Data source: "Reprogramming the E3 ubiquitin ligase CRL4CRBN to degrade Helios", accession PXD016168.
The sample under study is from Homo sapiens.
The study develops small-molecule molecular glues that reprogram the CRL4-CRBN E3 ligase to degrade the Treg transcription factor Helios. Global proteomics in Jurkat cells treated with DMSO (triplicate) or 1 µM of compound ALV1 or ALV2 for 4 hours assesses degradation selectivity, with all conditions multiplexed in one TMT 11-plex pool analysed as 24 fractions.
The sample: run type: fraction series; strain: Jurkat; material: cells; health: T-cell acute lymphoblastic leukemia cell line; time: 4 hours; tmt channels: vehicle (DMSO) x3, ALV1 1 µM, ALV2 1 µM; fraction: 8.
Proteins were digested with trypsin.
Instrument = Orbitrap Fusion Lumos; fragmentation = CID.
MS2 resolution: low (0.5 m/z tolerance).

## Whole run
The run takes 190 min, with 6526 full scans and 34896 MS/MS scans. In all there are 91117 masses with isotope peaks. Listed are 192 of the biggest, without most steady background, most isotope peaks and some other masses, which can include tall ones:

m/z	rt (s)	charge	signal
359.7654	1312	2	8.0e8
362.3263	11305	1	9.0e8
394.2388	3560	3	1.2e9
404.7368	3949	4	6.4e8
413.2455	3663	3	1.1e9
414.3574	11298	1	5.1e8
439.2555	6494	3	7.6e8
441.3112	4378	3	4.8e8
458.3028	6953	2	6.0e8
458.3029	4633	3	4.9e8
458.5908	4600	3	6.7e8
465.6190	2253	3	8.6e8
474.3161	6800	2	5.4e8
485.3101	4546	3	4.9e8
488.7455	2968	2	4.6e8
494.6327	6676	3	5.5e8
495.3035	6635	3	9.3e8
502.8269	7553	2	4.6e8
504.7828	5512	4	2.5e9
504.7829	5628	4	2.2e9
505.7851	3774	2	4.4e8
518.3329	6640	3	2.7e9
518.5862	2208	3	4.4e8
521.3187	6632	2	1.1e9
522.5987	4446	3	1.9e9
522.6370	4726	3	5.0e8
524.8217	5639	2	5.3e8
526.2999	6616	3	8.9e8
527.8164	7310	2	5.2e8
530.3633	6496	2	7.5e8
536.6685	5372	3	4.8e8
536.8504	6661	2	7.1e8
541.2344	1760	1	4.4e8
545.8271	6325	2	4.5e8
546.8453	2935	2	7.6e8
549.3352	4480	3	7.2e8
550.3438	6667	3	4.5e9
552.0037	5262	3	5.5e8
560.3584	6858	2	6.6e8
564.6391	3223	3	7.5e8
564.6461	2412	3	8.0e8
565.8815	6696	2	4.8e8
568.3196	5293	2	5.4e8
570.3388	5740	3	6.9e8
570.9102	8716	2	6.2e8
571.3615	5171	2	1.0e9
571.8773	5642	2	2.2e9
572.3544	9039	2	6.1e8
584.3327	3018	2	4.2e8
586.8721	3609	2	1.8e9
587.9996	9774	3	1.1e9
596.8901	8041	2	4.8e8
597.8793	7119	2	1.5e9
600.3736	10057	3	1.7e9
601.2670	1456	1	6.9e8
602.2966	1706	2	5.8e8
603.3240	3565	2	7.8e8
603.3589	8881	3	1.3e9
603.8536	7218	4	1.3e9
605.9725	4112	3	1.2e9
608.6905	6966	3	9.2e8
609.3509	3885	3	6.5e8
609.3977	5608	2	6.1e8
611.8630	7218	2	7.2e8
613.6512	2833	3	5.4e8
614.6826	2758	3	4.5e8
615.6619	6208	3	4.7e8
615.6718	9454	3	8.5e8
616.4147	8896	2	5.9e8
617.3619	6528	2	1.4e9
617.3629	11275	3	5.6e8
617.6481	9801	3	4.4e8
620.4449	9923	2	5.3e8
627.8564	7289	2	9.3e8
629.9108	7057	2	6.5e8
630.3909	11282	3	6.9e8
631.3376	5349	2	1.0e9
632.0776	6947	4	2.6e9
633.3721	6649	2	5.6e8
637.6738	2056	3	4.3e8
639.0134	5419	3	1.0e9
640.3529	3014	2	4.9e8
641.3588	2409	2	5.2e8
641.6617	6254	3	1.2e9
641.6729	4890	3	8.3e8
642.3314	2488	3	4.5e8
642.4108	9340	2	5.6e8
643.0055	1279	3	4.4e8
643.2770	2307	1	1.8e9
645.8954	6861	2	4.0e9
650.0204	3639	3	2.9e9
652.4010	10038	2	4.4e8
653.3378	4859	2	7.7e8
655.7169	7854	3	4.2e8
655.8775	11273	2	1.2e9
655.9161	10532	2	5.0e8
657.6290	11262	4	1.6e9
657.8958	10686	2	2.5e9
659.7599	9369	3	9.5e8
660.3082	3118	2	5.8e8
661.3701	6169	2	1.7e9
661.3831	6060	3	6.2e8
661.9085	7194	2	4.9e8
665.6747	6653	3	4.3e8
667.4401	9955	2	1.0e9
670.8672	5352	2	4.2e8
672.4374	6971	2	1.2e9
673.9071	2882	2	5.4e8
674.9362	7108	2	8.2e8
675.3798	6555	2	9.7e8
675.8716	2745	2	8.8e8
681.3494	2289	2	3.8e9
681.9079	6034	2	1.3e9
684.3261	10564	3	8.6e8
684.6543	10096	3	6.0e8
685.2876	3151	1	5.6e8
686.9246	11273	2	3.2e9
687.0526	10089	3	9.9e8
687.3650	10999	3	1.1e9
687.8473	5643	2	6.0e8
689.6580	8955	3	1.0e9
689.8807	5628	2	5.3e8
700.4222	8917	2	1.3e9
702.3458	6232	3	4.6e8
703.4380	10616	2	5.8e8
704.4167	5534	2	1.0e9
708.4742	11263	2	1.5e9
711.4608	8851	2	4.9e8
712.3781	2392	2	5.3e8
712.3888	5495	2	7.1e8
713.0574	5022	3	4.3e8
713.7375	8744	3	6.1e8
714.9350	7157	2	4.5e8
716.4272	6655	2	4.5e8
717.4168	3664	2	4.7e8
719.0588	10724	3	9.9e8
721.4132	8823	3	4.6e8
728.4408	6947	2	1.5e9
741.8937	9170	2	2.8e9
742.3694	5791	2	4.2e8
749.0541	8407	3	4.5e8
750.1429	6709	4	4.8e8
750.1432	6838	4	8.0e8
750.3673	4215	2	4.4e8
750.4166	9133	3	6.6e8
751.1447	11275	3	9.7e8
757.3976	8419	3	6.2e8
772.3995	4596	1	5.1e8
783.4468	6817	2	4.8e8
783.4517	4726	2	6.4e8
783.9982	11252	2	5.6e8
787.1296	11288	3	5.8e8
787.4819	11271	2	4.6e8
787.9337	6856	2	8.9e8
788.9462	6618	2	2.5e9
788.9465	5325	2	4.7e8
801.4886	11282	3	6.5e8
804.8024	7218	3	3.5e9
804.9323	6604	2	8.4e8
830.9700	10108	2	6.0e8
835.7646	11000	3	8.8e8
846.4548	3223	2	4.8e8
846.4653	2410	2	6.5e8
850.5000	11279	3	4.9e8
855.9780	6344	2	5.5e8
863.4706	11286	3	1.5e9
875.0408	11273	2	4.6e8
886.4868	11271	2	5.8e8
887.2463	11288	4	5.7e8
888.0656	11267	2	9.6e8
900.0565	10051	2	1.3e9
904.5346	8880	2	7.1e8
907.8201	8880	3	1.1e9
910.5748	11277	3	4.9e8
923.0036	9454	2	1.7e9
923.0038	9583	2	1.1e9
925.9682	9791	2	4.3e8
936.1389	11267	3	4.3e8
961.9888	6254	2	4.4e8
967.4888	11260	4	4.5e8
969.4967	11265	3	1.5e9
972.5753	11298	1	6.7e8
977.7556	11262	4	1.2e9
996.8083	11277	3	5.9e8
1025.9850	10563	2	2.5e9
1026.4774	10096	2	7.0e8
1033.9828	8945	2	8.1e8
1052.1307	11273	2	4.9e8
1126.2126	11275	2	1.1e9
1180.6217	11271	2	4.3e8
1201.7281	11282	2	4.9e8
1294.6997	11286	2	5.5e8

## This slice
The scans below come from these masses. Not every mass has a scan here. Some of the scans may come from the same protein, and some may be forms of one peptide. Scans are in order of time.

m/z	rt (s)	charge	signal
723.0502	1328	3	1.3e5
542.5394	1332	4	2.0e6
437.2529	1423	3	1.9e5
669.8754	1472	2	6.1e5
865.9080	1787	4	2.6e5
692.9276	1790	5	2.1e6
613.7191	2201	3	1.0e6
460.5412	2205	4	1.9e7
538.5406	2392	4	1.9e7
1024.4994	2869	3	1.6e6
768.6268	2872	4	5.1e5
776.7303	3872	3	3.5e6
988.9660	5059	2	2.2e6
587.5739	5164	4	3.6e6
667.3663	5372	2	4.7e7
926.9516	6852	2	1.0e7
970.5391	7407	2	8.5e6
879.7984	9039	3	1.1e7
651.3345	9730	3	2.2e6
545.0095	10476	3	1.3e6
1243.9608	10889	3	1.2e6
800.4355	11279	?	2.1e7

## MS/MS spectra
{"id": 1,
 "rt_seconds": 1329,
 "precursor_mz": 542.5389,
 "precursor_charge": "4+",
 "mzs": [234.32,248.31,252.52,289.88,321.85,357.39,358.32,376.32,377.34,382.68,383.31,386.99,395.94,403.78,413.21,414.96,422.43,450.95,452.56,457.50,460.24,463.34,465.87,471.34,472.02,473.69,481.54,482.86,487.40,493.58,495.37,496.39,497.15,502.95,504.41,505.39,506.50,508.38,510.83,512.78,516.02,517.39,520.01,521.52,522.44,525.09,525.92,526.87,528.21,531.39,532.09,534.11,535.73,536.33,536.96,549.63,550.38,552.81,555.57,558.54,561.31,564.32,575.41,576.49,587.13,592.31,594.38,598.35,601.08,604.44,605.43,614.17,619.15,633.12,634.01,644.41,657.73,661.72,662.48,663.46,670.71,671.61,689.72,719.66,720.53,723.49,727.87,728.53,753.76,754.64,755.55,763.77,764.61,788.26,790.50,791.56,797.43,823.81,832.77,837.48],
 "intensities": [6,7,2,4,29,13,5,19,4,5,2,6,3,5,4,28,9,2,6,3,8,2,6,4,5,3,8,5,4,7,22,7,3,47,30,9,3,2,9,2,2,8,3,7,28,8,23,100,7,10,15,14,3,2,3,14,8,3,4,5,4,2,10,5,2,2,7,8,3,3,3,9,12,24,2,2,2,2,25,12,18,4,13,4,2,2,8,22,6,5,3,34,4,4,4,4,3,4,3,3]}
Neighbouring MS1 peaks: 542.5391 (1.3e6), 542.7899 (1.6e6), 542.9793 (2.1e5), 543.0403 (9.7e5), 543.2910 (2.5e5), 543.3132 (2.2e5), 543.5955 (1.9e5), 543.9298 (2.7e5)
Hits: {"[TMT6plex]-QHM[Oxidation]ADLEGHLQSAQK[TMT6plex]": "99%"}
From: Golgin subfamily A member 3 (GOLGA3, Q08378)
Assignments:
  376.32 y1
  504.41 y2
  575.41 y3
  662.48 y4
  790.50 y5
  549.63 y8²⁺
  614.17 y9²⁺
  670.71 y10²⁺
  763.77 y12²⁺
  495.37 b2
  321.85 b3²⁺
  357.39 b4²⁺
  414.96 b5²⁺
  633.12 b9²⁺
  689.72 b10²⁺
  460.24 b10³⁺
  502.95 b11³⁺
  526.87 b7-H2O²⁺
  377.34 y1 M+1
  496.39 b2 M+1
  505.39 y2 M+1
  663.46 y4 M+1

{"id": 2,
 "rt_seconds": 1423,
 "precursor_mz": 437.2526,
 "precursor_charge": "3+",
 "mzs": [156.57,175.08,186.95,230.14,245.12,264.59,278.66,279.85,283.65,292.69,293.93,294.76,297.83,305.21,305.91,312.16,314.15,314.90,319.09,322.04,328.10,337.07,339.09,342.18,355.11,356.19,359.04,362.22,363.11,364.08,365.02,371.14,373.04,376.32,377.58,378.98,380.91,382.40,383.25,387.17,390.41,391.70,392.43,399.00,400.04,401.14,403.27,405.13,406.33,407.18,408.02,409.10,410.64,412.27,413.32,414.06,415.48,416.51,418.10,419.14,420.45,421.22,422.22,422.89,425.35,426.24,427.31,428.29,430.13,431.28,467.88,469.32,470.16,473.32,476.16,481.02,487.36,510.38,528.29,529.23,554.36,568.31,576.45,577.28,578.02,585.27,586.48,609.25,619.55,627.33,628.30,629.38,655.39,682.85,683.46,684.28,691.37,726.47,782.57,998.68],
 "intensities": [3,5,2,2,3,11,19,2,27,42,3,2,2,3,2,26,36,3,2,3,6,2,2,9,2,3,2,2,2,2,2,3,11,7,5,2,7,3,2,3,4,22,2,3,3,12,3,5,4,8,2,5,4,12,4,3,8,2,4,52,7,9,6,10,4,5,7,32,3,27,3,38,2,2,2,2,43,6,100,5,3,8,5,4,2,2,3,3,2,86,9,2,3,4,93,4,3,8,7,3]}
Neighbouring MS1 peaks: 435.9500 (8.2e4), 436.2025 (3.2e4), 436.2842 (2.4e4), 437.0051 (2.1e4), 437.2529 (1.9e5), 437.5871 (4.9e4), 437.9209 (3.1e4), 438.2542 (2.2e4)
Hits: {"[TMT6plex]-GISPVVSEHR": "99%"}
From: Ataxin-2 (ATXN2, Q99700)
Assignments:
  175.08 y1
  312.16 y2
  528.29 y4
  264.59 y4²⁺
  627.33 y5
  314.15 y5²⁺
  726.47 y6
  412.27 y7²⁺
  487.36 b3
  292.69 b4²⁺
  683.46 b5
  782.57 b6
  391.70 b6²⁺
  998.68 b8
  568.31 b9²⁺
  469.32 b3-H2O
  342.18 b5²⁺ or y9³⁺
  431.28 prec-H2O³⁺
  470.16 b3-H2O M+1
  529.23 y4 M+1
  628.30 y5 M+1
  684.28 b5 M+1

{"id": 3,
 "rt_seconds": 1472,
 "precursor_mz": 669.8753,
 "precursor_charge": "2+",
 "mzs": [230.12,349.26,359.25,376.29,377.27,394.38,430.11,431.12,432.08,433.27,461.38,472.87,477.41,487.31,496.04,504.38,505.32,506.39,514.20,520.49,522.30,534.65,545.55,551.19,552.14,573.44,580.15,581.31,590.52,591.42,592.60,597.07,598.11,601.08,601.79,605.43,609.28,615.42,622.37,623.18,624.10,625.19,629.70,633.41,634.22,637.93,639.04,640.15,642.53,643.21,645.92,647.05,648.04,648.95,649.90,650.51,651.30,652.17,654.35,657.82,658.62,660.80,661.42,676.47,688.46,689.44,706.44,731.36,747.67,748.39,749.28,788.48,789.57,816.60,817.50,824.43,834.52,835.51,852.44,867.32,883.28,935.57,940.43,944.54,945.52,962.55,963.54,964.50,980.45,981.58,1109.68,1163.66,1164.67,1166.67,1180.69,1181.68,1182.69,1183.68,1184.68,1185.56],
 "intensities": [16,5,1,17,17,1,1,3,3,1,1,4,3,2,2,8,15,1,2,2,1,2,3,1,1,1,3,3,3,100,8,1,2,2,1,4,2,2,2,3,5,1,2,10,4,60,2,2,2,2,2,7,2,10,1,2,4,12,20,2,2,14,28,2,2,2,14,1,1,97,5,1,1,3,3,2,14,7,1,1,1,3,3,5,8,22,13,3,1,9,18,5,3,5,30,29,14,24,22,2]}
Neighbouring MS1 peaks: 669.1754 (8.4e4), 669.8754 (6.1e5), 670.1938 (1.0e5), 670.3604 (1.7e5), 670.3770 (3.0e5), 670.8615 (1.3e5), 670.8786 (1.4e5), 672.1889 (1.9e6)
Hits: {"[TMT6plex]-FQQDSQK[TMT6plex]": "99%"}
From: Arf-GAP with coiled-coil, ANK repeat and PH domain-containing protein 2 (ACAP2, Q15057)
Assignments:
  376.29 y1
  504.38 y2
  591.42 y3
  706.44 y4
  834.52 y5
  962.55 y6
  377.27 b1
  505.32 b2
  633.41 b3
  748.39 b4
  963.54 b6
  944.54 y6-H2O
  349.26 a1
  477.41 a2
  605.43 a3
  935.57 a6
  660.80 prec-H2O²⁺
  506.39 b2 M+1
  592.60 y3 M+1
  634.22 b3 M+1
  749.28 b4 M+1
  964.50 b6 M+1

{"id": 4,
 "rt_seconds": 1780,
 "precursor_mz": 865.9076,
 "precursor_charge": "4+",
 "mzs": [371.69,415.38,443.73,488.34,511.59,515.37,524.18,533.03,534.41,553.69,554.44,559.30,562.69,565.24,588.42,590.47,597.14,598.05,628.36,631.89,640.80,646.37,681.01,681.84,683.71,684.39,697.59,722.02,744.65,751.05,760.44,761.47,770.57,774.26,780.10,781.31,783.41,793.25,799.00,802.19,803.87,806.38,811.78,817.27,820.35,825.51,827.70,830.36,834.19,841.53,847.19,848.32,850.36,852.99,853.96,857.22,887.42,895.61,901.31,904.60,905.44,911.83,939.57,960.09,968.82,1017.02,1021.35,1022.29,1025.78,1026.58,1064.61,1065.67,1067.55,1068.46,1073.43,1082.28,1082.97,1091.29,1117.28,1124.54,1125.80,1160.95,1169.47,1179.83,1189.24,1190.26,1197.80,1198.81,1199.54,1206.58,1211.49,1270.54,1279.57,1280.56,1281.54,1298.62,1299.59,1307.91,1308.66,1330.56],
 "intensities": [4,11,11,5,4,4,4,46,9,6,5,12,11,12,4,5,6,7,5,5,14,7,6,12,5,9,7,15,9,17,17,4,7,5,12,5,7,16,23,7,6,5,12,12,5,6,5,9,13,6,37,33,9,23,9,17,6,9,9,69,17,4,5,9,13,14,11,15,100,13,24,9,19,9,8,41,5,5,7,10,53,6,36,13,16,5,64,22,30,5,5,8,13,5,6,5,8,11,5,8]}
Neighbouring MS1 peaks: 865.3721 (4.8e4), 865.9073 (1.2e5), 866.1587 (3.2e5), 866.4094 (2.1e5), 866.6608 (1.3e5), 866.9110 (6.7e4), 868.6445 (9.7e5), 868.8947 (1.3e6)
Hits: {"[TMT6plex]-EEASNSGYGSSINQDAGFHTN[Deamidated]GTGHGNLRPR": "95%"}
From: RNA-binding protein 12B (RBM12B, Q8IXT5)
Assignments:
  1064.61 y10
  533.03 y10²⁺
  811.78 y15²⁺
  847.19 y16²⁺
  565.24 y16³⁺
  904.60 y17²⁺
  1025.78 y19²⁺
  684.39 y19³⁺
  1082.28 y20²⁺
  722.02 y20³⁺
  1125.80 y21²⁺
  751.05 y21³⁺
  1169.47 y22²⁺
  780.10 y22³⁺
  1197.80 y23²⁺
  1307.91 y25²⁺
  901.31 y26³⁺
  488.34 b2
  559.30 b3
  646.37 b4
  760.44 b5
  1067.55 b8
  1124.54 b9
  1298.62 b11
  628.36 b4-H2O
  887.42 b7-NH3
  761.47 b5 M+1
  1065.67 y10 M+1
  1068.46 b8 M+1

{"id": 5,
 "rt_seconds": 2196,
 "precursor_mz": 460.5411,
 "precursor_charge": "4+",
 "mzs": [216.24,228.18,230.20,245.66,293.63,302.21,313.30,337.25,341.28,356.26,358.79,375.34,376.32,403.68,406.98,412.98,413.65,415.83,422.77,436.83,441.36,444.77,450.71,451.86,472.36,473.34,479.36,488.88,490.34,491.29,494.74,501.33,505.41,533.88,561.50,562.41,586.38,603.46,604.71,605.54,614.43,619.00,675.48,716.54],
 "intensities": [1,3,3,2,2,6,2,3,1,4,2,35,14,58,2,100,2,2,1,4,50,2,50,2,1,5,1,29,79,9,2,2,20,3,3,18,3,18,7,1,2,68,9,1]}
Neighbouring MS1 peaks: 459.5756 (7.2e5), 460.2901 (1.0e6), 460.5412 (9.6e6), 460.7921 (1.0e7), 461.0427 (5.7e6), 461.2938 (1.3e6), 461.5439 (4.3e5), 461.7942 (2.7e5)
Hits: {"[TMT6plex]-K[TMT6plex]EGVHGGLINK[TMT6plex]": "99%"}
From: Profilin-1 (PFN1, P07737)
Assignments:
  490.34 y2
  603.46 y3
  302.21 y3²⁺
  436.83 b4²⁺
  505.41 b5²⁺
  619.00 b8²⁺
  412.98 b8³⁺
  675.48 b9²⁺
  450.71 b9³⁺
  488.88 b10³⁺
  473.34 y2-NH3
  586.38 y3-NH3
  375.34 y9³⁺ or b7³⁺
  562.41 y9²⁺ or b7²⁺
  491.29 y2 M+1

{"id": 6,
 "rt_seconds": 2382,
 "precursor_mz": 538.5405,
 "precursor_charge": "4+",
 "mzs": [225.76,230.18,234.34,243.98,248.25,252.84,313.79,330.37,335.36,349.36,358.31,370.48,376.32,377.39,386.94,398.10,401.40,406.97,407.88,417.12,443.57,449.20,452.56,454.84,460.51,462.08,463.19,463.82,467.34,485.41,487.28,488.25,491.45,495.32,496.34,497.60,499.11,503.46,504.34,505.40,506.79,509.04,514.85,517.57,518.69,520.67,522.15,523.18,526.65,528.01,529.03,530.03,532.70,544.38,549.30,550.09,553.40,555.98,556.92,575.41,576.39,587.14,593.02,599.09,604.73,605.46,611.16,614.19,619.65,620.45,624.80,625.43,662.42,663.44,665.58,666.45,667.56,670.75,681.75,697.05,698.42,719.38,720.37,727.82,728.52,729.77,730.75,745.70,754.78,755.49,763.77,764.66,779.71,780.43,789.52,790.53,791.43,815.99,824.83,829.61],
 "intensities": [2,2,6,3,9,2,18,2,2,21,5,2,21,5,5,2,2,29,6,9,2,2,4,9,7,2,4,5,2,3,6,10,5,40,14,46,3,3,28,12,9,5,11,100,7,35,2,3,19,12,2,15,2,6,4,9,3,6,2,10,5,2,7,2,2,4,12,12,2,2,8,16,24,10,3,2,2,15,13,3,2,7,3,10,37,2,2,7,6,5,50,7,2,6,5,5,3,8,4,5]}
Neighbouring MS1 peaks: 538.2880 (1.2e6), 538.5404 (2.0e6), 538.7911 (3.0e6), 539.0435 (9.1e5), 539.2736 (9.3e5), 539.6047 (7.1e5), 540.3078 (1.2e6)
Relative to scan 1, this peptide measures about 15.99 Da lighter. Shared peaks include that scan's b2, y1, y2, y3, y4, y9²⁺, y10²⁺ and y12²⁺. Shifted by that mass, divided by the ion's charge: scan 1's b3²⁺ to 313.79, b4²⁺ to 349.36, b5²⁺ to 406.97, b9²⁺ to 624.80, b11³⁺ to 497.60.
Hits: {"[TMT6plex]-QHMADLEGHLQSAQK[TMT6plex]": "99%"}
From: Golgin subfamily A member 3 (GOLGA3, Q08378)
Assignments:
  376.32 y1
  504.34 y2
  575.41 y3
  662.42 y4
  520.67 y7²⁺
  614.19 y9²⁺
  670.75 y10²⁺
  727.82 y11²⁺
  763.77 y12²⁺
  495.32 b2
  248.25 b2²⁺
  313.79 b3²⁺
  349.36 b4²⁺
  406.97 b5²⁺
  528.01 b7²⁺
  624.80 b9²⁺
  497.60 b11³⁺
  467.34 a2
  377.39 y1 M+1
  496.34 b2 M+1
  505.40 y2 M+1
  663.44 y4 M+1

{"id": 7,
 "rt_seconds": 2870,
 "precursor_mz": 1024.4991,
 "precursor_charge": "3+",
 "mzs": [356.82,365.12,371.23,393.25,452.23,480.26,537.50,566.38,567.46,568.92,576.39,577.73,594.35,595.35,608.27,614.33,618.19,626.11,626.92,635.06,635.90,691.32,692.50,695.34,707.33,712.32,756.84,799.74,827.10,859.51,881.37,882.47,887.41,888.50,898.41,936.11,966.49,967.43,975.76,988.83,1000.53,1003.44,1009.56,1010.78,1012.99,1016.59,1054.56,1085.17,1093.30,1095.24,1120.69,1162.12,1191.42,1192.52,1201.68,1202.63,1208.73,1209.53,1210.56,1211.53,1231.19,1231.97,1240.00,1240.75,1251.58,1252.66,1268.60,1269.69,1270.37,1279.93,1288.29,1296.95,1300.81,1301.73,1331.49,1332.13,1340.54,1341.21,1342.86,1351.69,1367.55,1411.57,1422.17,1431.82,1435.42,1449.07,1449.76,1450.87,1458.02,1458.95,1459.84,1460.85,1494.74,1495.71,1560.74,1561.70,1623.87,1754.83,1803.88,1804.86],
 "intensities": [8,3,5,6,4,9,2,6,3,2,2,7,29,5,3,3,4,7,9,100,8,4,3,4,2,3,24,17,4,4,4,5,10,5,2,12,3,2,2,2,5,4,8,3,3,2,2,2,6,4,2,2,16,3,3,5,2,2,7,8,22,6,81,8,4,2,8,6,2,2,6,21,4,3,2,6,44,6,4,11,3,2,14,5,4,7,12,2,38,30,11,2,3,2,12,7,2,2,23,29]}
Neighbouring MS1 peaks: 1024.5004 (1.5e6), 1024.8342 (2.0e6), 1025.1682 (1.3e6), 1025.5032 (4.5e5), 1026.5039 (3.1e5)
Hits: {"[TMT6plex]-YSNPPVQGEVMEGADNQGAGEQGRPVR": "99%"}
From: Y-box-binding protein 1 (YBX1, P67809)
Assignments:
  371.23 y3
  712.32 y6
  898.41 y8
  1268.60 y12
  635.06 y12²⁺
  756.84 y15²⁺
  936.11 y18²⁺
  1000.53 y19²⁺
  1191.42 y23²⁺
  1240.00 y24²⁺
  1296.95 y25²⁺
  1340.54 y26²⁺
  393.25 b1
  480.26 b2
  594.35 b3
  691.32 b4
  887.41 b6
  1201.68 b9
  1300.81 b10
  1431.82 b11
  1560.74 b12
  1803.88 b15
  695.34 y6-NH3
  1009.56 y10-NH3
  1251.58 y12-NH3
  1494.74 y15-NH3
  576.39 b3-H2O
  1054.56 b8-H2O
  452.23 a2
  595.35 b3 M+1
  888.50 b6 M+1
  1252.66 y12-NH3 M+1
  1269.69 y12 M+1
  1301.73 b10 M+1
  1495.71 y15-NH3 M+1
  1561.70 b12 M+1
  1804.86 b15 M+1

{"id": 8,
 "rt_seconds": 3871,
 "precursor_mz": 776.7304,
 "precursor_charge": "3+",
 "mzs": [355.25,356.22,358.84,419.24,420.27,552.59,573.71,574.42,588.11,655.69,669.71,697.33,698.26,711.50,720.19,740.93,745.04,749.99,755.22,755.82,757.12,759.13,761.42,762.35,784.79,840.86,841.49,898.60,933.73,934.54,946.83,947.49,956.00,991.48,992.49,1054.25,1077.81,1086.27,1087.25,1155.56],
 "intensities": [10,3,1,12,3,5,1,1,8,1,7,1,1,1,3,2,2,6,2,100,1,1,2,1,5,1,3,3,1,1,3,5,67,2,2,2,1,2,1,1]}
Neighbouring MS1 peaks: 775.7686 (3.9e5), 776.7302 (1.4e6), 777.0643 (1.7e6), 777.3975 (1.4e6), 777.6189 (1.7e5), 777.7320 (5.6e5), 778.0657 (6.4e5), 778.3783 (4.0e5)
Hits: {"[TMT6plex]-K[TMT6plex]EIC[Carbamidomethyl]NAYTELNDPM[Oxidation]R": "99%"}
From: Lysine--tRNA ligase (KARS1, Q15046)
Assignments:
  419.24 y3
  552.59 b5²⁺
  588.11 b6²⁺
  669.71 b7²⁺
  720.19 b8²⁺
  784.79 b9²⁺
  420.27 y3 M+1

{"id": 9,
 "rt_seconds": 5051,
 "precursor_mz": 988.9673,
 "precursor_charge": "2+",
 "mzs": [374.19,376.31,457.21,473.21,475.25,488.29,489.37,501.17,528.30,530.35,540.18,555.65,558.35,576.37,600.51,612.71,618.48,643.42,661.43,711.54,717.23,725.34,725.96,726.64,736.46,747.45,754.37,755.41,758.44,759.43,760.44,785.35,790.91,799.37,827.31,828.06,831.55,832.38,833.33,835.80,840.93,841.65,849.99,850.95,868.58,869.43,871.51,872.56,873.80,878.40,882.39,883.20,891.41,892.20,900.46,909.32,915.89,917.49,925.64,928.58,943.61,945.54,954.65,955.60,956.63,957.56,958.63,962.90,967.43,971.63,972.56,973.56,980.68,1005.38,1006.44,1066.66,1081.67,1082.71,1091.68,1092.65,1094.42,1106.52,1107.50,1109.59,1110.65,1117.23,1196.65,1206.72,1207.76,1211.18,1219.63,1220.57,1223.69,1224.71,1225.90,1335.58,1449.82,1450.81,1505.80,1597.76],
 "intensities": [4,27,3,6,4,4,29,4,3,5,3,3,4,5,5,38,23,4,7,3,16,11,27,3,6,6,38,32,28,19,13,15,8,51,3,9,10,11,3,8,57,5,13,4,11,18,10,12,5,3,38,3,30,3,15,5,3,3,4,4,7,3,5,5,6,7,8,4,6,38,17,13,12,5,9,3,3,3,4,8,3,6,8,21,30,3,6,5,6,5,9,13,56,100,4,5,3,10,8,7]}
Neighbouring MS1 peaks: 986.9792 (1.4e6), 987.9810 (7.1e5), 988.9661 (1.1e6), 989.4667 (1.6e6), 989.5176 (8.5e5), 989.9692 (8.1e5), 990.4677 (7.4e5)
Hits: {"[TMT6plex]-NEGIDLTHNPEFTTC[Carbamidomethyl]": "99%"}
From: Lysine--tRNA ligase (KARS1, Q15046)
Assignments:
  528.30 y4
  754.37 y6
  868.58 y7
  1005.38 y8
  1106.52 y9
  1219.63 y10
  473.21 b2
  530.35 b3
  643.42 b4
  758.44 b5
  871.51 b6
  1109.59 b8
  1223.69 b9
  1449.82 b11
  954.65 b7-H2O
  955.60 b7-NH3
  1091.68 b8-H2O
  1092.65 b8-NH3
  1206.72 b9-NH3
  1081.67 a8

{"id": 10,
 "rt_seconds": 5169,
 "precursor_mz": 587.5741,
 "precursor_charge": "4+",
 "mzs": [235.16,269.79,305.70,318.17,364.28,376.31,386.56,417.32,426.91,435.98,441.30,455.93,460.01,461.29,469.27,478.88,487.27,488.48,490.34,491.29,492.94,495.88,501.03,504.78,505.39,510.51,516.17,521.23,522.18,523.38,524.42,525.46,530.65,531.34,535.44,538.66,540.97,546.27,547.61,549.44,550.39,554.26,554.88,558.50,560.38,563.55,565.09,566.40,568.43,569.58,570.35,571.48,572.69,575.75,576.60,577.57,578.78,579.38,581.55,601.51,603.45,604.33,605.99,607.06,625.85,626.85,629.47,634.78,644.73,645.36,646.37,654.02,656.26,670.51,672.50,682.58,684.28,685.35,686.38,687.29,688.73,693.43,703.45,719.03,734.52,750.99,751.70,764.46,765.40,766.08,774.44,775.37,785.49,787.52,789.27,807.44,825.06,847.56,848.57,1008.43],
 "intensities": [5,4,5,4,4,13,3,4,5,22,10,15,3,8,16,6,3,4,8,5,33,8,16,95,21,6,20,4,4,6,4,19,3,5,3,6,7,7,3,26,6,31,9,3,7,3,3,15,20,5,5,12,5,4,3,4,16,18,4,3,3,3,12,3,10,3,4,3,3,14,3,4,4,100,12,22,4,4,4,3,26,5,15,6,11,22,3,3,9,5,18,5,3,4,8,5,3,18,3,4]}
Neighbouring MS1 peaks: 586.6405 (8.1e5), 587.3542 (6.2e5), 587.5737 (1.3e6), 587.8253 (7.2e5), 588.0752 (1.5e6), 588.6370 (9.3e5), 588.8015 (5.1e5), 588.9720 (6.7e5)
Hits: {"[TMT6plex]-PNPPVLHIIEPHEVEQNR": "99%"}
From: E3 ubiquitin-protein ligase SHPRH (SHPRH, Q149N8)
Assignments:
  417.32 y3
  546.27 y4
  645.36 y5
  774.44 y6
  1008.43 y8
  504.78 y8²⁺
  625.85 y10²⁺
  682.58 y11²⁺
  750.99 y12²⁺
  501.03 y12³⁺
  441.30 b2
  734.52 b5
  847.56 b6
  492.94 b7²⁺
  549.44 b8²⁺
  605.99 b9²⁺
  670.51 b10²⁺
  525.46 b12³⁺
  646.37 y5 M+1
  775.37 y6 M+1
  848.57 b6 M+1

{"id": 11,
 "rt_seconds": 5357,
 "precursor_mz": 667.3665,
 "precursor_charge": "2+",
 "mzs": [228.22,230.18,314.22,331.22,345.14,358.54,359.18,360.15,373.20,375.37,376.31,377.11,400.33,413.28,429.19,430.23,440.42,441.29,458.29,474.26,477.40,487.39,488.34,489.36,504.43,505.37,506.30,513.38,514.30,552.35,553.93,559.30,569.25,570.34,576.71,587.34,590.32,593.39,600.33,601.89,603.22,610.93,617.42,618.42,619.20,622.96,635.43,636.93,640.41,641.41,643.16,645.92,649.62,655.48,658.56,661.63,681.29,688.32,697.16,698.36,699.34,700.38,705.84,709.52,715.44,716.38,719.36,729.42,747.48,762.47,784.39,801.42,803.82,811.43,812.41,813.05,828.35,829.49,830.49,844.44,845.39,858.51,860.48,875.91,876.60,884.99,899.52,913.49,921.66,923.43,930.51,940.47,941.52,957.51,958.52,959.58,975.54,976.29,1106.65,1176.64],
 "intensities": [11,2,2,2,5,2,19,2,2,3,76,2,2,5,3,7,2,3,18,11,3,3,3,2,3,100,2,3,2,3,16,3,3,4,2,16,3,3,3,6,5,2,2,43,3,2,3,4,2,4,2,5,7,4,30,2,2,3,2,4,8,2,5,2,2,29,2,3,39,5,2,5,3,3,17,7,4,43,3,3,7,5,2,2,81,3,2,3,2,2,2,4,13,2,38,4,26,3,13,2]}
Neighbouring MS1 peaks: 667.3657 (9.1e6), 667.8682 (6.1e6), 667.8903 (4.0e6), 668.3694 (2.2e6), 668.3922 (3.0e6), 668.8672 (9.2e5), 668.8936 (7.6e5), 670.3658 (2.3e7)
Hits: {"INMVEELEK[TMT6plex]": "99%"}
From: Lysine--tRNA ligase (KARS1, Q15046)
Assignments:
  376.31 y1
  505.37 y2
  618.42 y3
  747.48 y4
  876.60 y5
  975.54 y6
  1106.65 y7
  553.93 y7²⁺
  228.22 b2
  359.18 b3
  458.29 b4
  587.34 b5
  716.38 b6
  829.49 b7
  958.52 b8
  487.39 y2-H2O
  729.42 y4-H2O
  858.51 y5-H2O
  441.29 b4-NH3
  569.25 b5-H2O
  570.34 b5-NH3
  698.36 b6-H2O
  699.34 b6-NH3
  811.43 b7-H2O
  812.41 b7-NH3
  940.47 b8-H2O
  941.52 b8-NH3
  559.30 a5
  801.42 a7
  930.51 a8
  658.56 prec-H2O²⁺
  360.15 b3 M+1
  506.30 y2 M+1
  700.38 b6-NH3 M+1
  830.49 b7 M+1
  959.58 b8 M+1

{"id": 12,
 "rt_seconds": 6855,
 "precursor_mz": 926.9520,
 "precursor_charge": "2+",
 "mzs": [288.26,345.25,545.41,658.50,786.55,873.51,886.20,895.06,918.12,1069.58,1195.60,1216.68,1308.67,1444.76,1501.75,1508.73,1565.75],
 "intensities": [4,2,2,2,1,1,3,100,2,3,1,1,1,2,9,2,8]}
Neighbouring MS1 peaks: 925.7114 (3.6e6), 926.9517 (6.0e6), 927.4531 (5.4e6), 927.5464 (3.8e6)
Hits: {"[TMT6plex]-DSLLQD[Dehydrated]GEFSM[Oxidation]DLR": "60%", "[TMT6plex]-DSLLQDGE[Dehydrated]FSM[Oxidation]DLR": "25%"}
Too few site-determining ions to place the modification firmly.
From: Profilin-1 (PFN1, P07737)
Assignments (first sequence):
  288.26 y2
  1195.60 y10
  1308.67 y11
  1508.73 y13
  345.25 b1
  545.41 b3
  658.50 b4
  786.55 b5
  1069.58 b8
  1216.68 b9
  1565.75 b12
  918.12 prec-H2O²⁺

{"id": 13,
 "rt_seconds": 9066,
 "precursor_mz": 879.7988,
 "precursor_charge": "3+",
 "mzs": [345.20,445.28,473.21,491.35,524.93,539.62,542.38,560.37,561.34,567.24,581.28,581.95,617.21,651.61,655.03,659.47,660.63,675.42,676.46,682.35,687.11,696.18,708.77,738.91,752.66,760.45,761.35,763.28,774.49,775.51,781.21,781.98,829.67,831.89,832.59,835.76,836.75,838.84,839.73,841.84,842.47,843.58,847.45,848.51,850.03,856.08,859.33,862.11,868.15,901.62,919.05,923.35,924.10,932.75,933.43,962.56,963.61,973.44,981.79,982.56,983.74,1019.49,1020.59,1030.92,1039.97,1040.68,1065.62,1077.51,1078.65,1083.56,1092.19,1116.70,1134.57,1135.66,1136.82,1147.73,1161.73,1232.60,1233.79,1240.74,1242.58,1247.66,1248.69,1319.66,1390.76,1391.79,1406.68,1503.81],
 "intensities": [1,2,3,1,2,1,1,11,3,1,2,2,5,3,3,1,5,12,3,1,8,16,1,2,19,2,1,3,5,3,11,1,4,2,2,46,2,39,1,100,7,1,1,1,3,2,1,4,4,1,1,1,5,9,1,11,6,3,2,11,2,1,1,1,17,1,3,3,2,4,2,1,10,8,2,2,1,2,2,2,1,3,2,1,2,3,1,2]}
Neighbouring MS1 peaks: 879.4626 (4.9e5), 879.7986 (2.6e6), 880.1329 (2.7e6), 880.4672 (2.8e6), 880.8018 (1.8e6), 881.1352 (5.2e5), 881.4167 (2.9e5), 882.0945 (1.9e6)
Hits: {"[TMT6plex]-DRPSFSEIASALGDSTVDSK[TMT6plex]P": "99%"}
From: Inactive tyrosine-protein kinase 7 (PTK7, Q13308)
Assignments:
  560.37 y3
  675.42 y4
  774.49 y5
  962.56 y7
  1077.51 y8
  1134.57 y9
  1247.66 y10
  832.59 b5
  1232.60 b9
  660.63 b10²⁺
  1390.76 b11
  696.18 b11²⁺
  752.66 b12²⁺
  781.21 b13²⁺
  838.84 b14²⁺
  932.75 b16²⁺
  1039.97 b18²⁺
  841.84 b20³⁺
  687.11 b11-H2O²⁺
  561.34 y3 M+1
  676.46 y4 M+1
  775.51 y5 M+1
  963.61 y7 M+1
  1135.66 y9 M+1
  1233.79 b9 M+1
  1248.69 y10 M+1

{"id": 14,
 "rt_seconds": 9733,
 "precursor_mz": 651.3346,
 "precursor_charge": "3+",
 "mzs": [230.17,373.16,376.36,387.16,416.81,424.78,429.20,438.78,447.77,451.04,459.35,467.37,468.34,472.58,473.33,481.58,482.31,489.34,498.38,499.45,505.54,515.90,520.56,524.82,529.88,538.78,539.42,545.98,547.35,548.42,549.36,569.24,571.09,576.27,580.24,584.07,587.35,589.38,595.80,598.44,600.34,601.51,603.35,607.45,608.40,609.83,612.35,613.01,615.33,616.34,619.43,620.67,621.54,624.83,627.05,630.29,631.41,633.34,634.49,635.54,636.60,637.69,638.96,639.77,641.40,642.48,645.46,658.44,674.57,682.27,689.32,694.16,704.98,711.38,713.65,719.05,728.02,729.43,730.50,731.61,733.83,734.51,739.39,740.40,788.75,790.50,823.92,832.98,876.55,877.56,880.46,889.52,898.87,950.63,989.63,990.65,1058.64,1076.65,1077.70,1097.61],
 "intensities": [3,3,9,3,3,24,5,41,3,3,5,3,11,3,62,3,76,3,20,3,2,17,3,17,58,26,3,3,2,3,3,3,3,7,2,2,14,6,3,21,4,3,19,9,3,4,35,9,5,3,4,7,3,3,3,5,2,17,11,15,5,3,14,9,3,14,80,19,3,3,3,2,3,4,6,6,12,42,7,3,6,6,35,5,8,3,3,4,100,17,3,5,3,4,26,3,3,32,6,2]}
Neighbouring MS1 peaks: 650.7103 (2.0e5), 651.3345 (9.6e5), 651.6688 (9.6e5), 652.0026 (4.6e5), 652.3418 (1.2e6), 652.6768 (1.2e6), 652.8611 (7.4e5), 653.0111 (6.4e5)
Hits: {"[TMT6plex]-C[Carbamidomethyl]WYHSIFAC[Carbamidomethyl]PILR": "99%"}
From: E3 ubiquitin-protein transferase RMND5A (RMND5A, Q9H871)
Assignments:
  498.38 y4
  658.44 y5
  729.43 y6
  876.55 y7
  989.63 y8
  1076.65 y9
  607.45 y10²⁺
  576.27 b2
  739.39 b3
  482.31 b5²⁺
  612.35 b7²⁺
  728.02 b9²⁺
  832.98 b11²⁺
  889.52 b12²⁺
  641.40 y5-NH3
  598.44 y10-H2O²⁺
  603.35 b7-H2O²⁺
  638.96 b8-H2O²⁺
  711.38 a3
  438.78 y7²⁺ or b4²⁺
  529.88 b6-H2O²⁺ or y9-H2O²⁺
  538.78 b6²⁺ or y9²⁺
  645.46 prec-H2O³⁺
  499.45 y4 M+1
  730.50 y6 M+1
  740.40 b3 M+1
  877.56 y7 M+1
  990.65 y8 M+1
  1077.70 y9 M+1

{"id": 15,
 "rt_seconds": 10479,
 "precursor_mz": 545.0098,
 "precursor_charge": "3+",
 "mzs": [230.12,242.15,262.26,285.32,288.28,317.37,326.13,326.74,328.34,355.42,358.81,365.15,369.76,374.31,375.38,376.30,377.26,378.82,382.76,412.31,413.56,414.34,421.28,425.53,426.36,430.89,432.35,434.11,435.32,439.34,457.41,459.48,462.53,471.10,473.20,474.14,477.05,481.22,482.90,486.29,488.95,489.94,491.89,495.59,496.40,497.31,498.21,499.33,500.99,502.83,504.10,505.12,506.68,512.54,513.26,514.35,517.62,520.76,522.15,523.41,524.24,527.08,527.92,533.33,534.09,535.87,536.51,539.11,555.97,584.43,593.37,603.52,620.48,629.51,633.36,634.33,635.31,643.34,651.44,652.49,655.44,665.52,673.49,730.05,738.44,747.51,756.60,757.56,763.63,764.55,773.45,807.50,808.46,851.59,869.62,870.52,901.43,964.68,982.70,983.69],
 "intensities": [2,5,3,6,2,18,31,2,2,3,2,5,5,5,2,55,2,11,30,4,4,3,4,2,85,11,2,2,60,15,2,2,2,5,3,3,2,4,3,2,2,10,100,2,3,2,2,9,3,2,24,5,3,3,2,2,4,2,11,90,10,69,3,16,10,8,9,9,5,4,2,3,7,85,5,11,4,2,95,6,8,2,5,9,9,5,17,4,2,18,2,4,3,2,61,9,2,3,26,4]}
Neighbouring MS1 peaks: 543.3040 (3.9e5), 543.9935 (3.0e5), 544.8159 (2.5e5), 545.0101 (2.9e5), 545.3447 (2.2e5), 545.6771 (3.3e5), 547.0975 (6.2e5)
Hits: {"[TMT6plex]-LQIATLLQM[Oxidation]K[TMT6plex]": "99%"}
From: Protein Spindly (SPDL1, Q96EA4)
Assignments:
  376.30 y1
  523.41 y2
  651.44 y3
  764.55 y4
  382.76 y4²⁺
  439.34 y5²⁺
  489.94 y6²⁺
  584.43 b3
  655.44 b4
  756.60 b5
  378.82 b5²⁺
  869.62 b6
  435.32 b6²⁺
  982.70 b7
  491.89 b7²⁺
  629.51 b9²⁺
  634.33 y3-NH3
  747.51 y4-NH3
  426.36 b6-H2O²⁺
  539.11 prec-H2O³⁺
  377.26 y1 M+1
  524.24 y2 M+1
  635.31 y3-NH3 M+1
  652.49 y3 M+1
  757.56 b5 M+1
  870.52 b6 M+1
  983.69 b7 M+1

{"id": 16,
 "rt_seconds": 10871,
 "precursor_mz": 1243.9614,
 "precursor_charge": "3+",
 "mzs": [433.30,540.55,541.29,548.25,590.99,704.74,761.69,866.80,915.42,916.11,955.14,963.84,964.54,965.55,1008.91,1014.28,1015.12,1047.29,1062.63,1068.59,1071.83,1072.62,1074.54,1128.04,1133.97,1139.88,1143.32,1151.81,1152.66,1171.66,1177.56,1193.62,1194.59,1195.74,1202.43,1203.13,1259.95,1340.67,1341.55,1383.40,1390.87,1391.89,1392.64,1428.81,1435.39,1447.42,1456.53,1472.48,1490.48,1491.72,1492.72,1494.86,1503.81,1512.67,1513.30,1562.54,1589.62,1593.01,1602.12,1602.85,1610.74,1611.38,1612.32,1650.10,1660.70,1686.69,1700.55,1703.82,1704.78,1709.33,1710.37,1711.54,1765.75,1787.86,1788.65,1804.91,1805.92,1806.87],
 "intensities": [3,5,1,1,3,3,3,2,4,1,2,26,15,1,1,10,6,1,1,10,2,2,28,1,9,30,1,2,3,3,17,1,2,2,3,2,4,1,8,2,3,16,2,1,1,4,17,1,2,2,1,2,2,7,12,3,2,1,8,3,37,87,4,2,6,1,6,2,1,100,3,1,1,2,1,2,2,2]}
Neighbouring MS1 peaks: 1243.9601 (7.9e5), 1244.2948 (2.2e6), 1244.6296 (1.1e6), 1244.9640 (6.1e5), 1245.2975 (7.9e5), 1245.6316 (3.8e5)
Hits: {"NSLPVPVLETYNTC[Carbamidomethyl]DTPPPLNNLTPYRDDGK[TMT6plex]": "99%"}
From: Actin-binding protein WASF2 (WASF2, Q9Y6W5)
Assignments:
  433.30 y2
  540.55 y7²⁺
  590.99 y8²⁺
  761.69 y11²⁺
  866.80 y13²⁺
  963.84 y15²⁺
  1014.28 y16²⁺
  1071.83 y17²⁺
  1151.81 y18²⁺
  1202.43 y19²⁺
  1610.74 y26²⁺
  1703.82 b15
  1456.53 b26²⁺
  964.54 y6-H2O
  1602.12 y26-NH3²⁺
  965.55 y6-H2O M+1
  1704.78 b15 M+1

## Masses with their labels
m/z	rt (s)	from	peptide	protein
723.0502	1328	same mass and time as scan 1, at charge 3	[TMT6plex]-QHM[Oxidation]ADLEGHLQSAQK[TMT6plex]	GOLGA3
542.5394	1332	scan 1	[TMT6plex]-QHM[Oxidation]ADLEGHLQSAQK[TMT6plex]	GOLGA3
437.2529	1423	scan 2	[TMT6plex]-GISPVVSEHR	ATXN2
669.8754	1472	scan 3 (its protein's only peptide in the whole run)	[TMT6plex]-FQQDSQK[TMT6plex]	ACAP2 (rests on one peptide)
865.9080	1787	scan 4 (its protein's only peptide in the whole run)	[TMT6plex]-EEASNSGYGSSINQDAGFHTN[Deamidated]GTGHGNLRPR	RBM12B (rests on one peptide)
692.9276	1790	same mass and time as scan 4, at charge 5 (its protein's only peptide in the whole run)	[TMT6plex]-EEASNSGYGSSINQDAGFHTN[Deamidated]GTGHGNLRPR	RBM12B (rests on one peptide)
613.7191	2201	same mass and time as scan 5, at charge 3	[TMT6plex]-K[TMT6plex]EGVHGGLINK[TMT6plex]	PFN1
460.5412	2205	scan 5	[TMT6plex]-K[TMT6plex]EGVHGGLINK[TMT6plex]	PFN1
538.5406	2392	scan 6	[TMT6plex]-QHMADLEGHLQSAQK[TMT6plex]	GOLGA3
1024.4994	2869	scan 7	[TMT6plex]-YSNPPVQGEVMEGADNQGAGEQGRPVR	YBX1
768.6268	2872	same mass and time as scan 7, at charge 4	[TMT6plex]-YSNPPVQGEVMEGADNQGAGEQGRPVR	YBX1
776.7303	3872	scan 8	[TMT6plex]-K[TMT6plex]EIC[Carbamidomethyl]NAYTELNDPM[Oxidation]R	KARS1
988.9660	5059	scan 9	[TMT6plex]-NEGIDLTHNPEFTTC[Carbamidomethyl]	KARS1
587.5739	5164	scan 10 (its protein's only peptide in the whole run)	[TMT6plex]-PNPPVLHIIEPHEVEQNR	SHPRH (rests on one peptide)
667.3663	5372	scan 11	INMVEELEK[TMT6plex]	KARS1
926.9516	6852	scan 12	[TMT6plex]-DSLLQD[Dehydrated]GEFSM[Oxidation]DLR (site uncertain)	PFN1
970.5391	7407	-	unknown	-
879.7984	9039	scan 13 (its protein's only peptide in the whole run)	[TMT6plex]-DRPSFSEIASALGDSTVDSK[TMT6plex]P	PTK7 (rests on one peptide)
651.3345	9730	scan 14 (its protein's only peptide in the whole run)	[TMT6plex]-C[Carbamidomethyl]WYHSIFAC[Carbamidomethyl]PILR	RMND5A (rests on one peptide)
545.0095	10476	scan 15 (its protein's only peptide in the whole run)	[TMT6plex]-LQIATLLQM[Oxidation]K[TMT6plex]	SPDL1 (rests on one peptide)
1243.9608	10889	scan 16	NSLPVPVLETYNTC[Carbamidomethyl]DTPPPLNNLTPYRDDGK[TMT6plex]	WASF2
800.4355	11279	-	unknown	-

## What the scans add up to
- Scans 5 and 12: 2 peptides of Profilin-1 (PFN1, P07737). These scans cover residues 76-89 and 116-126 of its 140 residues.
- Scans 8, 9 and 11: 3 peptides of Lysine--tRNA ligase (KARS1, Q15046). These scans cover residues 324-338, 394-402 and 493-507 of its 597 residues.